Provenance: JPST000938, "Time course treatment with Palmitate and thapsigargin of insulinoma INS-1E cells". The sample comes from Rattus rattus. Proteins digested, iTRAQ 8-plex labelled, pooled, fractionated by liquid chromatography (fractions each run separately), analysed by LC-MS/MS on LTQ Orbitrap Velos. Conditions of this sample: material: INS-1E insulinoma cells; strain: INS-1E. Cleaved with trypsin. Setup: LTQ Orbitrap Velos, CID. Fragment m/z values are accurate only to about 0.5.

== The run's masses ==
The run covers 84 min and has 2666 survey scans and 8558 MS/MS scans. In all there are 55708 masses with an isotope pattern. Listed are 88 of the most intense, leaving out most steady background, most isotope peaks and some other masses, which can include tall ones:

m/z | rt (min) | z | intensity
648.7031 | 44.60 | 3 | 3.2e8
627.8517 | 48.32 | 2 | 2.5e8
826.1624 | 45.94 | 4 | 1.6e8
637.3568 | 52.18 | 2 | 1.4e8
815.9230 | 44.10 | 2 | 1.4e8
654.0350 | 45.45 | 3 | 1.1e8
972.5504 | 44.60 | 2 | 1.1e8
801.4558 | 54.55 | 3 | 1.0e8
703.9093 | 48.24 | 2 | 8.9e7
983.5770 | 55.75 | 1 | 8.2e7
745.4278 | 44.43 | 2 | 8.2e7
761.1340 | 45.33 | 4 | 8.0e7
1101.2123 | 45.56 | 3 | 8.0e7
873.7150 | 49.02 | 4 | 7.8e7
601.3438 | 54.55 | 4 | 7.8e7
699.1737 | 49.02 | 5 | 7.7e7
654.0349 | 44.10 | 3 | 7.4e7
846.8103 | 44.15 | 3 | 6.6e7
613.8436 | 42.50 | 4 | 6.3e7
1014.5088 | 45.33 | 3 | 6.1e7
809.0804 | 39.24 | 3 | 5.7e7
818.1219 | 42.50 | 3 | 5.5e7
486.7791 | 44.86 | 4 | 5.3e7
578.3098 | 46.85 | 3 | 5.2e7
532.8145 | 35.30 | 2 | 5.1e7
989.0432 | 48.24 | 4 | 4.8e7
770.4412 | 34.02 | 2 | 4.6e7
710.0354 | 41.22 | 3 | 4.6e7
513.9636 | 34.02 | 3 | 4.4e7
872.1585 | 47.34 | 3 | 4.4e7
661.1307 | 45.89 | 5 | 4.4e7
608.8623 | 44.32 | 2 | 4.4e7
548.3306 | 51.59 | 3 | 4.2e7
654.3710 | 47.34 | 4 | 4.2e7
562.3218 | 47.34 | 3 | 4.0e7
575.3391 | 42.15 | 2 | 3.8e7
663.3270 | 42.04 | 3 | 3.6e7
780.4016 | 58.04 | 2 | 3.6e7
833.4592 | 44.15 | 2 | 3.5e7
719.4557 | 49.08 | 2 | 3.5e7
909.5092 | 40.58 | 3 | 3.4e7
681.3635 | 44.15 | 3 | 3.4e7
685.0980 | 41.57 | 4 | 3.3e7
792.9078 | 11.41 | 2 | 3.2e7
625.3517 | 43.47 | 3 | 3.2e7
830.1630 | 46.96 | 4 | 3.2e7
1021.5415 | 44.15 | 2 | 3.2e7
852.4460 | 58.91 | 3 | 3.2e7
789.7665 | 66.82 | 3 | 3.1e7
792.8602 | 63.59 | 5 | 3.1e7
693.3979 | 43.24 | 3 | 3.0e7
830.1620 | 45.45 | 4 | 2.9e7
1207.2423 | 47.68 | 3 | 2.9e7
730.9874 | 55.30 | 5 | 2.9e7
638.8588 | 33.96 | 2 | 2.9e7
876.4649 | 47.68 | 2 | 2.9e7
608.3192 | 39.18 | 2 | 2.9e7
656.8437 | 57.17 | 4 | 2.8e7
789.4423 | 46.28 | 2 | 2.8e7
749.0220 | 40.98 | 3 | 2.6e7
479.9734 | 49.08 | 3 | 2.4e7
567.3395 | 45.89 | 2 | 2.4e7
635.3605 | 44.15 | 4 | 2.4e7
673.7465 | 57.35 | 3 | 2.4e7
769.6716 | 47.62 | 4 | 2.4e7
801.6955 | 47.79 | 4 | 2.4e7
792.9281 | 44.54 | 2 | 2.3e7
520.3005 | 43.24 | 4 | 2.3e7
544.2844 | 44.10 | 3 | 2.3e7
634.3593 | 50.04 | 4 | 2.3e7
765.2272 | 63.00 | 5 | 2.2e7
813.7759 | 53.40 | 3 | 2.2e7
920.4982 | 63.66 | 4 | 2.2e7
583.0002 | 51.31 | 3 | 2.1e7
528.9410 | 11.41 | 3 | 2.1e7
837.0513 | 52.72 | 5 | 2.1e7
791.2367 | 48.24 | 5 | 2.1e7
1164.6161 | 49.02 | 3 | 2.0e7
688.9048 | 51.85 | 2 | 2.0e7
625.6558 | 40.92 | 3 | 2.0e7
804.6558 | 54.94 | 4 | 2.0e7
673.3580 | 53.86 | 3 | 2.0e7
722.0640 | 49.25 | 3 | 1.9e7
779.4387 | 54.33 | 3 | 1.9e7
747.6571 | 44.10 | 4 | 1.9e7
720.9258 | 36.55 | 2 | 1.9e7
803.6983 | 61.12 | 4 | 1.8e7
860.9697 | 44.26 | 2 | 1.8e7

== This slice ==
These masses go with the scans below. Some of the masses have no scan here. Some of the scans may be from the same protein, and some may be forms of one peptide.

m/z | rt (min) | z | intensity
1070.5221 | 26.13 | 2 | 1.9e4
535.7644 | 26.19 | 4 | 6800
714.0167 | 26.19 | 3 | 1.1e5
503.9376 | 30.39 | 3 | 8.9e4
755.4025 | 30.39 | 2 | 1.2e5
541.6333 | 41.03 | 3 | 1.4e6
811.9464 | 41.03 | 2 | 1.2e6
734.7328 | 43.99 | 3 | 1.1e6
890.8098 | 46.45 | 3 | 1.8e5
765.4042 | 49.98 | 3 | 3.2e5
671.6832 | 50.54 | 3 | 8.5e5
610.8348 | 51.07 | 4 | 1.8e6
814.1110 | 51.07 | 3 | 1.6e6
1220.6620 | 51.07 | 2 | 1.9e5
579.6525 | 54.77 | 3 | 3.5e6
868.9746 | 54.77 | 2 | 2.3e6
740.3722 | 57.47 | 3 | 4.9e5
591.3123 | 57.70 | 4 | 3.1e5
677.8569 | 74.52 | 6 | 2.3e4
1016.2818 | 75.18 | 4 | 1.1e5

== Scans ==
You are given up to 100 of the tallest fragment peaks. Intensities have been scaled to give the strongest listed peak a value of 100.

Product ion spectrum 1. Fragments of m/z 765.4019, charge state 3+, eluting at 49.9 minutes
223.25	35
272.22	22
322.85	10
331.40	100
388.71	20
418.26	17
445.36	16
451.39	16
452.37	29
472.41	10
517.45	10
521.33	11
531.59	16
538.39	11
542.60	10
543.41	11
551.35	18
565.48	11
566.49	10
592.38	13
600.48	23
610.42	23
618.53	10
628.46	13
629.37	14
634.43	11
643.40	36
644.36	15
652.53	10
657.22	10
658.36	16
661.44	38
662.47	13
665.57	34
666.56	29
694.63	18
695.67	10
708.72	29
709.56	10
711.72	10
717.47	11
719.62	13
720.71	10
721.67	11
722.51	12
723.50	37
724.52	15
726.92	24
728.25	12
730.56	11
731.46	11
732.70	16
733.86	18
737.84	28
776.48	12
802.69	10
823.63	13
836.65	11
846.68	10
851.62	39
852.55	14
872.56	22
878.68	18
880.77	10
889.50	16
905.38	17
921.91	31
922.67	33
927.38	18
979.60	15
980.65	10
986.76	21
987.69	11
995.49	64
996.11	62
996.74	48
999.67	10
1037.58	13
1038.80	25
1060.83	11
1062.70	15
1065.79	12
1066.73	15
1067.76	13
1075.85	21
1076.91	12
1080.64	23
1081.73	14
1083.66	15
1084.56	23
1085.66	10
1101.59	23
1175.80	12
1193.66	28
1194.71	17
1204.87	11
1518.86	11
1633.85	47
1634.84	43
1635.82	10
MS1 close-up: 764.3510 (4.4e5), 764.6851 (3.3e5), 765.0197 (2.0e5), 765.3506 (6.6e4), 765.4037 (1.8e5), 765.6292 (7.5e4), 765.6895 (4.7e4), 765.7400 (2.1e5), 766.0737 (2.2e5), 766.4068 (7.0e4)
Interpretation: [+304.2054]-FSALQQTLPVEN[+0.9840]TDNRR - fairly high
Peaks accounted for: 445.36 y(3) +NRR | 223.25 y(3)^2+ | 661.44 y(5) +TD | 776.48 y(6) +N[+0.9840] | 388.71 y(6)^2+ | 905.38 y(7) +E | 1101.59 y(9) +PV | 551.35 y(9)^2+ | 658.36 y(11)^2+ +TL | 722.51 y(12)^2+ +Q | 878.68 y(15)^2+ +ALQ | 921.91 y(16)^2+ +S | 452.37 b(1) +[+304.2054]-F | 610.42 b(3) +SA | 723.50 b(4) +L | 851.62 b(5) +Q | 979.60 b(6) +Q | 1080.64 b(7) +T | 1193.66 b(8) +L | 1518.86 b(11) +PVE | 1633.85 b(12) +N[+0.9840] | 1060.83 b(16)^2+ | 643.40 y(5)-H2O | 1084.56 y(9)-NH3 | 521.33 b(2)-H2O | 592.38 b(3)-H2O | 1062.70 b(7)-H2O | 331.40 y(2) or y(5)^2+ | 662.47 y(5) isotope | 724.52 b(4) isotope | 852.55 b(5) isotope | 980.65 b(6) isotope | 1081.73 b(7) isotope | 1085.66 y(9)-NH3 isotope | 1194.71 b(8) isotope | 1634.84 b(12) isotope

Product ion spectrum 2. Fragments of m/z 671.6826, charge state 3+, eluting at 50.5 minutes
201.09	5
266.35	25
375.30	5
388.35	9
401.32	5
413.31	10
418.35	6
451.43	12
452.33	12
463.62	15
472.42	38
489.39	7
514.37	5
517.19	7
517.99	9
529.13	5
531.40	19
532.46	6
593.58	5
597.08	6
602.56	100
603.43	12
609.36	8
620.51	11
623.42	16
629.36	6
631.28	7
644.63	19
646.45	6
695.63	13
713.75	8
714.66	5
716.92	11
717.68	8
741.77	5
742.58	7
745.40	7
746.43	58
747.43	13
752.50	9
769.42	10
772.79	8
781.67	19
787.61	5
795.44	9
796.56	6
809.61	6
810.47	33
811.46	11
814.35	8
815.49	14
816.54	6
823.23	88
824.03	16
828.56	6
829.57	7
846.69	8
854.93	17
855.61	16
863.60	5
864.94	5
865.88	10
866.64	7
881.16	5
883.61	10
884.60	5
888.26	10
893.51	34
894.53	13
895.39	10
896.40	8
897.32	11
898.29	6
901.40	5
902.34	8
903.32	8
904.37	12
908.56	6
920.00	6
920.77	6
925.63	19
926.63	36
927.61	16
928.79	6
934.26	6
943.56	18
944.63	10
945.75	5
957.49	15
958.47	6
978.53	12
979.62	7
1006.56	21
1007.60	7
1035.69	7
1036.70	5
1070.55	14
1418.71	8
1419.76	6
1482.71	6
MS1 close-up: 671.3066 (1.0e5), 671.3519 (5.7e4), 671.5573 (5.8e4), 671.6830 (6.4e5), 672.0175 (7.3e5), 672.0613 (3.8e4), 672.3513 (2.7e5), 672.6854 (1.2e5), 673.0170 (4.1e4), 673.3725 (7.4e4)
Interpretation: [+304.2054]-M[+15.9949]ENDFLPSLDLSRR - high
Peaks accounted for: 418.35 y(3) +SRR | 531.40 y(4) +L | 266.35 y(4)^2+ | 646.45 y(5) +D | 943.56 y(8) +PSL | 472.42 y(8)^2+ | 602.56 y(10)^2+ +FL | 716.92 y(12)^2+ +ND | 781.67 y(13)^2+ +E | 810.47 b(4) | 957.49 b(5) +F | 1070.55 b(6) +L | 1482.71 b(10) | 920.00 b(13)^2+ +LSR | 401.32 y(3)-NH3 | 514.37 y(4)-NH3 | 629.36 y(5)-NH3 | 828.56 y(7)-H2O | 532.46 y(4) isotope | 811.46 b(4) isotope | 944.63 y(8) isotope | 958.47 b(5) isotope

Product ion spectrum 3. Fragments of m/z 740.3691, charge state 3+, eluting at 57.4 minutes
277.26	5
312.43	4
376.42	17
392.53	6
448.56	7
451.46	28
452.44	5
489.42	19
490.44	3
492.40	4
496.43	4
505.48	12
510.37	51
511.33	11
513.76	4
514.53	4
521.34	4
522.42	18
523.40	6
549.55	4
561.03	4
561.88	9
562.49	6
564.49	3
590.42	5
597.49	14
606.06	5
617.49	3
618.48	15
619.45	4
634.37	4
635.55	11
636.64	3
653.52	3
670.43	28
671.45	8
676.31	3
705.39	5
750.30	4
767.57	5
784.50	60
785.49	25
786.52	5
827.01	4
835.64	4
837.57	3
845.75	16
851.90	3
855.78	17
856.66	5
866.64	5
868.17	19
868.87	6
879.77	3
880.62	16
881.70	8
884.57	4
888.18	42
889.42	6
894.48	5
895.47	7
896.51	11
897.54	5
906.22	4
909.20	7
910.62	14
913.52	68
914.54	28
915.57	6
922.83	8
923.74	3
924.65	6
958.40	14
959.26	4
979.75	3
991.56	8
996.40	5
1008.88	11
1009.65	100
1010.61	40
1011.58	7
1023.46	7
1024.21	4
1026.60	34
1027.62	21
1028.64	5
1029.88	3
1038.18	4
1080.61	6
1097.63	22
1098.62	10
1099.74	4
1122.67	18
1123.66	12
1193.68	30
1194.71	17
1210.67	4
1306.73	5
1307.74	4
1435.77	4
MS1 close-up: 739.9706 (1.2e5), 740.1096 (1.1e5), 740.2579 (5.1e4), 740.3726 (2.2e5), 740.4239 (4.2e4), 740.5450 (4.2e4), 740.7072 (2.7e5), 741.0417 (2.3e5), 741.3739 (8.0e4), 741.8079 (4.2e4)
Interpretation: [+304.2054]-AIEDFELALENC[+57.0215]PTHR - high
Peaks accounted for: 312.43 y(2) +HR | 510.37 y(4) +PT | 670.43 y(5) +C[+57.0215] | 784.50 y(6) +N | 913.52 y(7) +E | 1026.60 y(8) +L | 1097.63 y(9) +A | 549.55 y(9)^2+ | 1210.67 y(10) +L | 606.06 y(10)^2+ | 376.42 b(1) +[+304.2054]-A | 489.42 b(2) +I | 618.48 b(3) +E | 880.62 b(5) +DF | 1009.65 b(6) +E | 1122.67 b(7) +L | 561.88 b(7)^2+ | 1193.68 b(8) +A | 855.78 b(12)^2+ | 492.40 y(4)-H2O | 896.51 y(7)-NH3 | 1080.61 y(9)-NH3 | 490.44 b(2) isotope | 511.33 y(4) isotope | 619.45 b(3) isotope | 671.45 y(5) isotope | 785.49 y(6) isotope | 881.70 b(5) isotope | 897.54 y(7)-NH3 isotope | 914.54 y(7) isotope | 1010.61 b(6) isotope | 1027.62 y(8) isotope | 1098.62 y(9) isotope | 1123.66 b(7) isotope | 1194.71 b(8) isotope

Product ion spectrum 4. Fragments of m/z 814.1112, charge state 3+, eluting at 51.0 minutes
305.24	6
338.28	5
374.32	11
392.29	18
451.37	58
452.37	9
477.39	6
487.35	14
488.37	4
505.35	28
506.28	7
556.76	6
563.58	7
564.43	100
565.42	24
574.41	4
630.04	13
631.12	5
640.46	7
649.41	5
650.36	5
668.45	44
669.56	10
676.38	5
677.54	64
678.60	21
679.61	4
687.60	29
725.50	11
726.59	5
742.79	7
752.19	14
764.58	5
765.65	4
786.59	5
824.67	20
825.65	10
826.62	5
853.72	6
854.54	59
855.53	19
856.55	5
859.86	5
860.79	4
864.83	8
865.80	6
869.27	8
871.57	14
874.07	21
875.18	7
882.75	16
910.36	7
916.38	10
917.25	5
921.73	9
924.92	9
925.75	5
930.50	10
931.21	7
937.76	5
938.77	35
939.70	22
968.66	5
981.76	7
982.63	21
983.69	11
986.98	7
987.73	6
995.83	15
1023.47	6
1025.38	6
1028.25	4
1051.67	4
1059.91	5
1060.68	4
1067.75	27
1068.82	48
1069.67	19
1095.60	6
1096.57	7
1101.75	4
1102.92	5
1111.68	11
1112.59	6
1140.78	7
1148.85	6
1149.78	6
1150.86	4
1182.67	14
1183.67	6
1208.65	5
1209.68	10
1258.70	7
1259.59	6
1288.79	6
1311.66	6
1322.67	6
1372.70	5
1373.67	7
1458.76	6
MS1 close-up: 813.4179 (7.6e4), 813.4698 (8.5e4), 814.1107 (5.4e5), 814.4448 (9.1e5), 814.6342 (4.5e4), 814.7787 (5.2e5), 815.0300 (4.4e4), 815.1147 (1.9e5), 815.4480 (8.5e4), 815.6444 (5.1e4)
Interpretation: SIYGEK[+304.2054]FEDENFILK[+304.2054] - high
Peaks accounted for: 451.37 y(1) +K[+304.2054] | 564.43 y(2) +L | 677.54 y(3) +I | 824.67 y(4) +F | 938.77 y(5) +N | 1067.75 y(6) +E | 1182.67 y(7) +D | 1458.76 y(9) +FE | 982.63 b(6) | 1258.70 b(8) +FE | 630.04 b(8)^2+ | 1373.67 b(9) +D | 687.60 b(9)^2+ | 752.19 b(10)^2+ +E | 882.75 b(12)^2+ +NF | 995.83 b(14)^2+ +IL | 921.73 y(5)-NH3 | 1111.68 b(7)-H2O or y(13)-H2O^2+ | 452.37 y(1) isotope | 678.60 y(3) isotope | 825.65 y(4) isotope | 939.70 y(5) isotope | 983.69 b(6) isotope | 1183.67 y(7) isotope | 1259.59 b(8) isotope

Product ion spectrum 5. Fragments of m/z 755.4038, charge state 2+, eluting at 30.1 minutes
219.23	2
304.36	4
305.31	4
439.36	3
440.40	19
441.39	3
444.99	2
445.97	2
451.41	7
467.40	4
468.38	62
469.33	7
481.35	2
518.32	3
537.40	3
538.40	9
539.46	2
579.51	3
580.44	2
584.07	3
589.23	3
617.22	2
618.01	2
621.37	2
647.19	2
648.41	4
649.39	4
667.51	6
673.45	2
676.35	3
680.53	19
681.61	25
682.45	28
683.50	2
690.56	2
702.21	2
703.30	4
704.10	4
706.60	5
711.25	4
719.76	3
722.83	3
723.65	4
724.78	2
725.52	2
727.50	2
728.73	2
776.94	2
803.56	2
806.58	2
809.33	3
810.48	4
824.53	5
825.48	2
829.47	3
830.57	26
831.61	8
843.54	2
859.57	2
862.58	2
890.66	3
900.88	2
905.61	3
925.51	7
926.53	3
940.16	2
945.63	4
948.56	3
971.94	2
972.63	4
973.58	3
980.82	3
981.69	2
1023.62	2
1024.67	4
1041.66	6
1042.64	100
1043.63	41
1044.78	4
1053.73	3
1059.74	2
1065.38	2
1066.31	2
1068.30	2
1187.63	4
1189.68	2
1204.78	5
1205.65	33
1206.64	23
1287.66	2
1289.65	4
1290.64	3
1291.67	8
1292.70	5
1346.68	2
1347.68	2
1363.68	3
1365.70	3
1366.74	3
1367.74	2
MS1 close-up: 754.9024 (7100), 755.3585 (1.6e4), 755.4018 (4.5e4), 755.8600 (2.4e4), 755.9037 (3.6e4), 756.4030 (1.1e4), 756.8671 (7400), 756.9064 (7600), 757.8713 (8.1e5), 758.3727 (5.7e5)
Interpretation: [+304.2054]-YPDYESK[+304.2054] - high
Peaks accounted for: 451.41 y(1) +K[+304.2054] | 538.40 y(2) +S | 667.51 y(3) +E | 830.57 y(4) +Y | 945.63 y(5) +D | 1042.64 y(6) +P | 468.38 b(1) +[+304.2054]-Y | 680.53 b(3) +PD | 843.54 b(4) +Y | 972.63 b(5) +E | 1024.67 y(6)-H2O | 1041.66 b(6)-H2O | 440.40 a(1) | 537.40 a(2) | 469.33 b(1) isotope | 539.46 y(2) isotope | 831.61 y(4) isotope | 973.58 b(5) isotope | 1043.63 y(6) isotope

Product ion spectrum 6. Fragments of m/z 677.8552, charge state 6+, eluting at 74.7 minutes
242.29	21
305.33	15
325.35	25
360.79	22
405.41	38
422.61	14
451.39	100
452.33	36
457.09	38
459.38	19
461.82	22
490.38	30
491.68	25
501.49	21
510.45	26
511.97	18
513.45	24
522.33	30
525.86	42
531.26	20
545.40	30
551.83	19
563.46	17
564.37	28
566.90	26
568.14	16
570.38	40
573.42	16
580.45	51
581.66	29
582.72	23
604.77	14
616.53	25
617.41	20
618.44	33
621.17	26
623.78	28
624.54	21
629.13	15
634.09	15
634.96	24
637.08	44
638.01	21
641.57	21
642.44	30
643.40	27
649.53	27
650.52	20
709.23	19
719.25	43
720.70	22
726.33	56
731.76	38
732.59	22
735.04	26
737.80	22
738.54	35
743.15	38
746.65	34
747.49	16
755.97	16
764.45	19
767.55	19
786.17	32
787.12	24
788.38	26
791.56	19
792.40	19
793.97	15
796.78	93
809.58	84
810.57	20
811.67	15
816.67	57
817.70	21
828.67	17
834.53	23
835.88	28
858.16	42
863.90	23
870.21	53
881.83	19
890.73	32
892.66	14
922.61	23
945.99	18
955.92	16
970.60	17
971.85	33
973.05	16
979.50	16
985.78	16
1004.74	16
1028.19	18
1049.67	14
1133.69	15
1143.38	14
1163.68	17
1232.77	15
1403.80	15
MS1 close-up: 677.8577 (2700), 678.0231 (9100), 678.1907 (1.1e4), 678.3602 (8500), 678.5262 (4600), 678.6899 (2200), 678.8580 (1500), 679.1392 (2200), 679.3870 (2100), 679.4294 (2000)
Interpretation: [+304.2054]-FQSAAIGALQEASEAYLVGLFEDTNLC[+57.0215]AIH[+15.9949]AK[+304.2054] - medium
Peaks accounted for: 451.39 y(1) +K[+304.2054] | 522.33 y(2) +A | 510.45 y(6)^2+ | 566.90 y(7)^2+ +L | 796.78 y(11)^2+ | 870.21 y(12)^2+ +F | 1004.74 y(15)^2+ +VGL | 786.17 y(18)^3+ +AYL | 858.16 y(20)^3+ +SE | 580.45 b(2) +[+304.2054]-FQ | 738.54 b(4) +SA | 809.58 b(5) +A | 922.61 b(6) +I | 1163.68 b(9) +GAL | 971.85 b(16)^2+ | 1028.19 b(17)^2+ +L | 791.56 b(5)-H2O | 1403.80 b(11)-NH3 | 810.57 b(5) isotope

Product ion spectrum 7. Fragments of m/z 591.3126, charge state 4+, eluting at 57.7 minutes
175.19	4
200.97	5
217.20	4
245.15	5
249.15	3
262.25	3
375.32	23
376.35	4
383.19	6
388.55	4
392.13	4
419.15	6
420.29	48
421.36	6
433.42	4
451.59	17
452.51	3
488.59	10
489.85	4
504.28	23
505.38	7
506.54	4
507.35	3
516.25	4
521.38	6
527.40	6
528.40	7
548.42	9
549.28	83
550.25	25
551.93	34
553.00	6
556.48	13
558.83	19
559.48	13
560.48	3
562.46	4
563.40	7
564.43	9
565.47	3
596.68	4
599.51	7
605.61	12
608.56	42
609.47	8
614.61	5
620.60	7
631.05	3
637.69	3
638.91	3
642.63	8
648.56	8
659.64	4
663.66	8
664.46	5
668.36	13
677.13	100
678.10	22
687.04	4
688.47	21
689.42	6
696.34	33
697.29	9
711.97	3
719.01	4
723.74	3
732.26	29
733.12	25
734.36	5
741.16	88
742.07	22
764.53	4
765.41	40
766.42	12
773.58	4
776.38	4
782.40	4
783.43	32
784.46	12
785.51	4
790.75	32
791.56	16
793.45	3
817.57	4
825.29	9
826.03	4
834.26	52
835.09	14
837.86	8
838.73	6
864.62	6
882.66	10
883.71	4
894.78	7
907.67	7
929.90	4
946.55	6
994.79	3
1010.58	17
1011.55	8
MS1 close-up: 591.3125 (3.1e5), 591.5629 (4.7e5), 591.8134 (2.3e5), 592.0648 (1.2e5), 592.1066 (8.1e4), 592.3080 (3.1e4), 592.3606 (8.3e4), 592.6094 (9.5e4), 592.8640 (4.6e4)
Interpretation: [+304.2054]-DEFSVQHIREELAELSR - high
Peaks accounted for: 175.19 y(1) +R | 262.25 y(2) +S | 375.32 y(3) +L | 504.28 y(4) +E | 688.47 y(6) +LA | 817.57 y(7) +E | 946.55 y(8) +E | 551.93 y(9)^2+ +R | 608.56 y(10)^2+ +I | 677.13 y(11)^2+ +H | 741.16 y(12)^2+ +Q | 790.75 y(13)^2+ +V | 834.26 y(14)^2+ +S | 556.48 y(14)^3+ | 907.67 y(15)^2+ +F | 605.61 y(15)^3+ | 420.29 b(1) +[+304.2054]-D | 549.28 b(2) +E | 696.34 b(3) +F | 783.43 b(4) +S | 1010.58 b(6) +VQ | 837.86 b(11)^2+ | 663.66 b(14)^3+ +LAE | 245.15 y(2)-NH3 | 765.41 b(4)-H2O | 521.38 a(2) | 668.36 a(3) | 376.35 y(3) isotope | 421.36 b(1) isotope | 505.38 y(4) isotope | 550.25 b(2) isotope | 689.42 y(6) isotope | 697.29 b(3) isotope | 766.42 b(4)-H2O isotope | 784.46 b(4) isotope | 1011.55 b(6) isotope

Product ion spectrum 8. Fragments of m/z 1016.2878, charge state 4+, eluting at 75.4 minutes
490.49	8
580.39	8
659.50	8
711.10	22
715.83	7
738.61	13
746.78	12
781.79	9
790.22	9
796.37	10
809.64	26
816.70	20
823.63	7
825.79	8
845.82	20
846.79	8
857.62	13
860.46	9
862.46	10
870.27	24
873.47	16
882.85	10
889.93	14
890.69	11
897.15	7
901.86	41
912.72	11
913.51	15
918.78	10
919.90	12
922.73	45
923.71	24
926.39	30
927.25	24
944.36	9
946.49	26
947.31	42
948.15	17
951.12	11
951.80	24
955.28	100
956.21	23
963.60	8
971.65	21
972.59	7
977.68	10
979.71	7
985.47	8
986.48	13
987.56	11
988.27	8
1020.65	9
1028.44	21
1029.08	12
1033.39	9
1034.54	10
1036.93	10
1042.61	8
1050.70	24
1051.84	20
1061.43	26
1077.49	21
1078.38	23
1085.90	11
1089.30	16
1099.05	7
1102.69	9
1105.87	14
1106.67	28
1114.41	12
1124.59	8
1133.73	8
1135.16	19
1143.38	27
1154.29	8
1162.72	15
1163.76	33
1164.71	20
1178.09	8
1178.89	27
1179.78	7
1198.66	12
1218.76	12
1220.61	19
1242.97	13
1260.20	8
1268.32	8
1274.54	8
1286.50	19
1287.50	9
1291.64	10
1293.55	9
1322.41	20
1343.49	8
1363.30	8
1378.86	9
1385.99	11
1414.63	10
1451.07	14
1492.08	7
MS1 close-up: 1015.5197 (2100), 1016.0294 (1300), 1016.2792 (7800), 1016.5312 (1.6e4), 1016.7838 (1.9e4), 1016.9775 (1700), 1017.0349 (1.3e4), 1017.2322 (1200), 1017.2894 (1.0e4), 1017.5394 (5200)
Interpretation: unknown

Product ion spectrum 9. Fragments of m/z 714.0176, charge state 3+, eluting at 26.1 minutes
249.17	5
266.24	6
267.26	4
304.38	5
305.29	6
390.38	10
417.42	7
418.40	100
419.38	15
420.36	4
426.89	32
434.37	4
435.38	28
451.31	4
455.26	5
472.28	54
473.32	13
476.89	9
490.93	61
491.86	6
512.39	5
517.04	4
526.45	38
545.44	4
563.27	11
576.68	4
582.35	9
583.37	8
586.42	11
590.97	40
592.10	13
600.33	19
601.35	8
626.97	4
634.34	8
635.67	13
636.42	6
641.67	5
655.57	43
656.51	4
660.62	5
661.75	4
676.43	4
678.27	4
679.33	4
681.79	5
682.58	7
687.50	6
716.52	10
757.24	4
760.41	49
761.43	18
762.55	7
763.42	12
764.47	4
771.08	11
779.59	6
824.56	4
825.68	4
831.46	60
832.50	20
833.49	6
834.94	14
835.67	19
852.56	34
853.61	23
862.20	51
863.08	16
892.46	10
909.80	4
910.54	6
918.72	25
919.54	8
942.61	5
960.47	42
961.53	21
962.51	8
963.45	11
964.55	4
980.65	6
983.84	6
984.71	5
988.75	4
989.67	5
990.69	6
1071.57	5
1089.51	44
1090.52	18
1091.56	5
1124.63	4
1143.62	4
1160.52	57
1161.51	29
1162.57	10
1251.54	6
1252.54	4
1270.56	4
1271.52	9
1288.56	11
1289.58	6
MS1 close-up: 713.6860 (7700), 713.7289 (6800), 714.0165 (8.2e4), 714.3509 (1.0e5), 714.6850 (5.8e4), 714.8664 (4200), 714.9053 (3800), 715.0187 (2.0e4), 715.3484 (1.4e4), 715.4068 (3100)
Interpretation: [+304.2054]-LPAEHQAEEAC[+57.0215]QPAER - high
Peaks accounted for: 472.28 y(4) | 600.33 y(5) +Q | 760.41 y(6) +C[+57.0215] | 831.46 y(7) +A | 960.47 y(8) +E | 1089.51 y(9) +E | 545.44 y(9)^2+ | 1160.52 y(10) +A | 1288.56 y(11) +Q | 862.20 y(15)^2+ | 418.40 b(1) +[+304.2054]-L | 586.42 b(3) +PA | 852.56 b(5) +EH | 426.89 b(5)^2+ | 980.65 b(6) +Q | 490.93 b(6)^2+ | 526.45 b(7)^2+ +A | 590.97 b(8)^2+ +E | 655.57 b(9)^2+ +E | 771.08 b(11)^2+ +AC[+57.0215] | 834.94 b(12)^2+ +Q | 455.26 y(4)-NH3 | 1270.56 y(11)-H2O | 390.38 a(1) | 687.50 a(4) | 824.56 a(5) | 419.38 b(1) isotope | 473.32 y(4) isotope | 601.35 y(5) isotope | 761.43 y(6) isotope | 832.50 y(7) isotope | 853.61 b(5) isotope | 961.53 y(8) isotope | 1090.52 y(9) isotope | 1161.51 y(10) isotope | 1289.58 y(11) isotope

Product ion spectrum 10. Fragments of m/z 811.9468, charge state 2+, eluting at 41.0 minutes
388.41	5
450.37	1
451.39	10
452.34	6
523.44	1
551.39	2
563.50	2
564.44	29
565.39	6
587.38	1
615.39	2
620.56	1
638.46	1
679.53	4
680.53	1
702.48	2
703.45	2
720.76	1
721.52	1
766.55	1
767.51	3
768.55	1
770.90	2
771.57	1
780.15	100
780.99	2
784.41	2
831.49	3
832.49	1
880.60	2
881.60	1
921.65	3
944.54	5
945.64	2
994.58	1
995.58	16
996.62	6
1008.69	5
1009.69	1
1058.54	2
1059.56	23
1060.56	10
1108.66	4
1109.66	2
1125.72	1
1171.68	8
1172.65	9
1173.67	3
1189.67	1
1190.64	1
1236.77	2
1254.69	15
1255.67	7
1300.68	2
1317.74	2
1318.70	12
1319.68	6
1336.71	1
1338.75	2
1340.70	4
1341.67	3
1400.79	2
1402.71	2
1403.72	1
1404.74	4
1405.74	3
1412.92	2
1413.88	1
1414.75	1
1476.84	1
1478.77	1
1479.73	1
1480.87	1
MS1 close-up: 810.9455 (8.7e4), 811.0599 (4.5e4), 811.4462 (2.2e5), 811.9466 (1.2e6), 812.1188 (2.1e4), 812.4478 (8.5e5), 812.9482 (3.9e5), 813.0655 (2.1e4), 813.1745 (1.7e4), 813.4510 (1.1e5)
Interpretation: [+304.2054]-M[+15.9949]YSEIDIK[+304.2054] - high
Peaks accounted for: 451.39 y(1) +K[+304.2054] | 564.44 y(2) +I | 679.53 y(3) +D | 921.65 y(5) +EI | 1008.69 y(6) +S | 1171.68 y(7) +Y | 615.39 b(2) +[+304.2054]-M[+15.9949]Y | 702.48 b(3) +S | 831.49 b(4) +E | 944.54 b(5) +I | 1059.56 b(6) +D | 1172.65 b(7) +I | 565.39 y(2) isotope | 680.53 y(3) isotope | 832.49 b(4) isotope | 945.64 b(5) isotope | 1009.69 y(6) isotope | 1060.56 b(6) isotope | 1173.67 b(7) isotope

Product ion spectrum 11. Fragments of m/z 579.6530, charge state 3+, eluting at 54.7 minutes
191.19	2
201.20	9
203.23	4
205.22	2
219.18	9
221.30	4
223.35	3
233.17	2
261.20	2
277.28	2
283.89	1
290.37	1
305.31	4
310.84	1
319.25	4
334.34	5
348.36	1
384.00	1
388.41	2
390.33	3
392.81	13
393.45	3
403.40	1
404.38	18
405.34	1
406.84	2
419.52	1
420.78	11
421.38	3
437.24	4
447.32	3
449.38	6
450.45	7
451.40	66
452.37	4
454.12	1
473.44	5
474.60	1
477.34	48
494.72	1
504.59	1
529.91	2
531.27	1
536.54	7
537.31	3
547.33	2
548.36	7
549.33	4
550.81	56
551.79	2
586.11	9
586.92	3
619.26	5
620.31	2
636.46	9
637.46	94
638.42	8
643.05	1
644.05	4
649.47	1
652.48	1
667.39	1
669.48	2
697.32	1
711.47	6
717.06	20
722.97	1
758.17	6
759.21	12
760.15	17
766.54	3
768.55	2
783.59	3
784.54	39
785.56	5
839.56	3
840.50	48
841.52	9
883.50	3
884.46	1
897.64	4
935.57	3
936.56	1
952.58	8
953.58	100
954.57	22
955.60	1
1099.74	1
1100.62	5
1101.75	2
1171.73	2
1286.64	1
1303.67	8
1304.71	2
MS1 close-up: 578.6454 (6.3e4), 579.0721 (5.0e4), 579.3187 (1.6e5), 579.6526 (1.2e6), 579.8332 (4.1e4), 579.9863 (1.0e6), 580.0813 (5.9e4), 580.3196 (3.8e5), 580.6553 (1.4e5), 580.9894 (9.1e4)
Interpretation: [+304.2054]-VC[+57.0215]FELFADK[+304.2054] - high
Peaks accounted for: 451.40 y(1) +K[+304.2054] | 637.46 y(3) +AD | 319.25 y(3)^2+ | 784.54 y(4) +F | 392.81 y(4)^2+ | 897.64 y(5) +L | 449.38 y(5)^2+ | 404.38 b(1) +[+304.2054]-V | 711.47 b(3) +C[+57.0215]F | 840.50 b(4) +E | 420.78 b(4)^2+ | 953.58 b(5) +L | 477.34 b(5)^2+ | 1100.62 b(6) +F | 550.81 b(6)^2+ | 1171.73 b(7) +A | 586.11 b(7)^2+ | 644.05 b(8)^2+ +D | 548.36 y(2)-H2O | 766.54 y(4)-H2O | 935.57 b(5)-H2O | 405.34 b(1) isotope | 452.37 y(1) isotope | 638.42 y(3) isotope | 785.56 y(4) isotope | 841.52 b(4) isotope | 936.56 b(5)-H2O isotope | 954.57 b(5) isotope | 1101.75 b(6) isotope

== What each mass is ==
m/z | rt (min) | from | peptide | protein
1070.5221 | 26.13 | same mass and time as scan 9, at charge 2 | [+304.2054]-LPAEHQAEEAC[+57.0215]QPAER | Lrba
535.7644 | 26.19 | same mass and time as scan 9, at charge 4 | [+304.2054]-LPAEHQAEEAC[+57.0215]QPAER | Lrba
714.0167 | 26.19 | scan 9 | [+304.2054]-LPAEHQAEEAC[+57.0215]QPAER | Lrba
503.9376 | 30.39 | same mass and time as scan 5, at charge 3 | [+304.2054]-YPDYESK[+304.2054] | Hyou1
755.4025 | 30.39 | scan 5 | [+304.2054]-YPDYESK[+304.2054] | Hyou1
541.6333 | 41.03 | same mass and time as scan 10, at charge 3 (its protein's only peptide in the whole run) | [+304.2054]-M[+15.9949]YSEIDIK[+304.2054] | Eftud2 (rests on one peptide)
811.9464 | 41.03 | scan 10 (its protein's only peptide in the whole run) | [+304.2054]-M[+15.9949]YSEIDIK[+304.2054] | Eftud2 (rests on one peptide)
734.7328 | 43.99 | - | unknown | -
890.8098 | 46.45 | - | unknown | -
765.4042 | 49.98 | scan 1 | [+304.2054]-FSALQQTLPVEN[+0.9840]TDNRR | Eif4g1
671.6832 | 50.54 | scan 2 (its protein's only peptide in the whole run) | [+304.2054]-M[+15.9949]ENDFLPSLDLSRR | Ocrl (rests on one peptide)
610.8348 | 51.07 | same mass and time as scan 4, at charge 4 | SIYGEK[+304.2054]FEDENFILK[+304.2054] | Ppia
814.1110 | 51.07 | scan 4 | SIYGEK[+304.2054]FEDENFILK[+304.2054] | Ppia
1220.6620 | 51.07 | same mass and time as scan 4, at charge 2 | SIYGEK[+304.2054]FEDENFILK[+304.2054] | Ppia
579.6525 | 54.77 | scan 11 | [+304.2054]-VC[+57.0215]FELFADK[+304.2054] | Ppia
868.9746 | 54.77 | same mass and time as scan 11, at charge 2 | [+304.2054]-VC[+57.0215]FELFADK[+304.2054] | Ppia
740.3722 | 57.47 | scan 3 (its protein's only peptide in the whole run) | [+304.2054]-AIEDFELALENC[+57.0215]PTHR | Ttc14 (rests on one peptide)
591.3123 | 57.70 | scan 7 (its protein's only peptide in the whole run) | [+304.2054]-DEFSVQHIREELAELSR | Ttc19 (rests on one peptide)
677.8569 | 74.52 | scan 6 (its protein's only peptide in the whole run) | [+304.2054]-FQSAAIGALQEASEAYLVGLFEDTNLC[+57.0215]AIH[+15.9949]AK[+304.2054] (uncertain) | H3-3b, if the peptide is right (rests on one peptide)
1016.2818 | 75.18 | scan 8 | unknown | -

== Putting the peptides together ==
- Scans 4 and 11: 2 peptides of Peptidyl-prolyl cis-trans isomerase A (Ppia, P10111, Rattus norvegicus). These scans cover residues 20-28 and 77-91 of its 164 residues.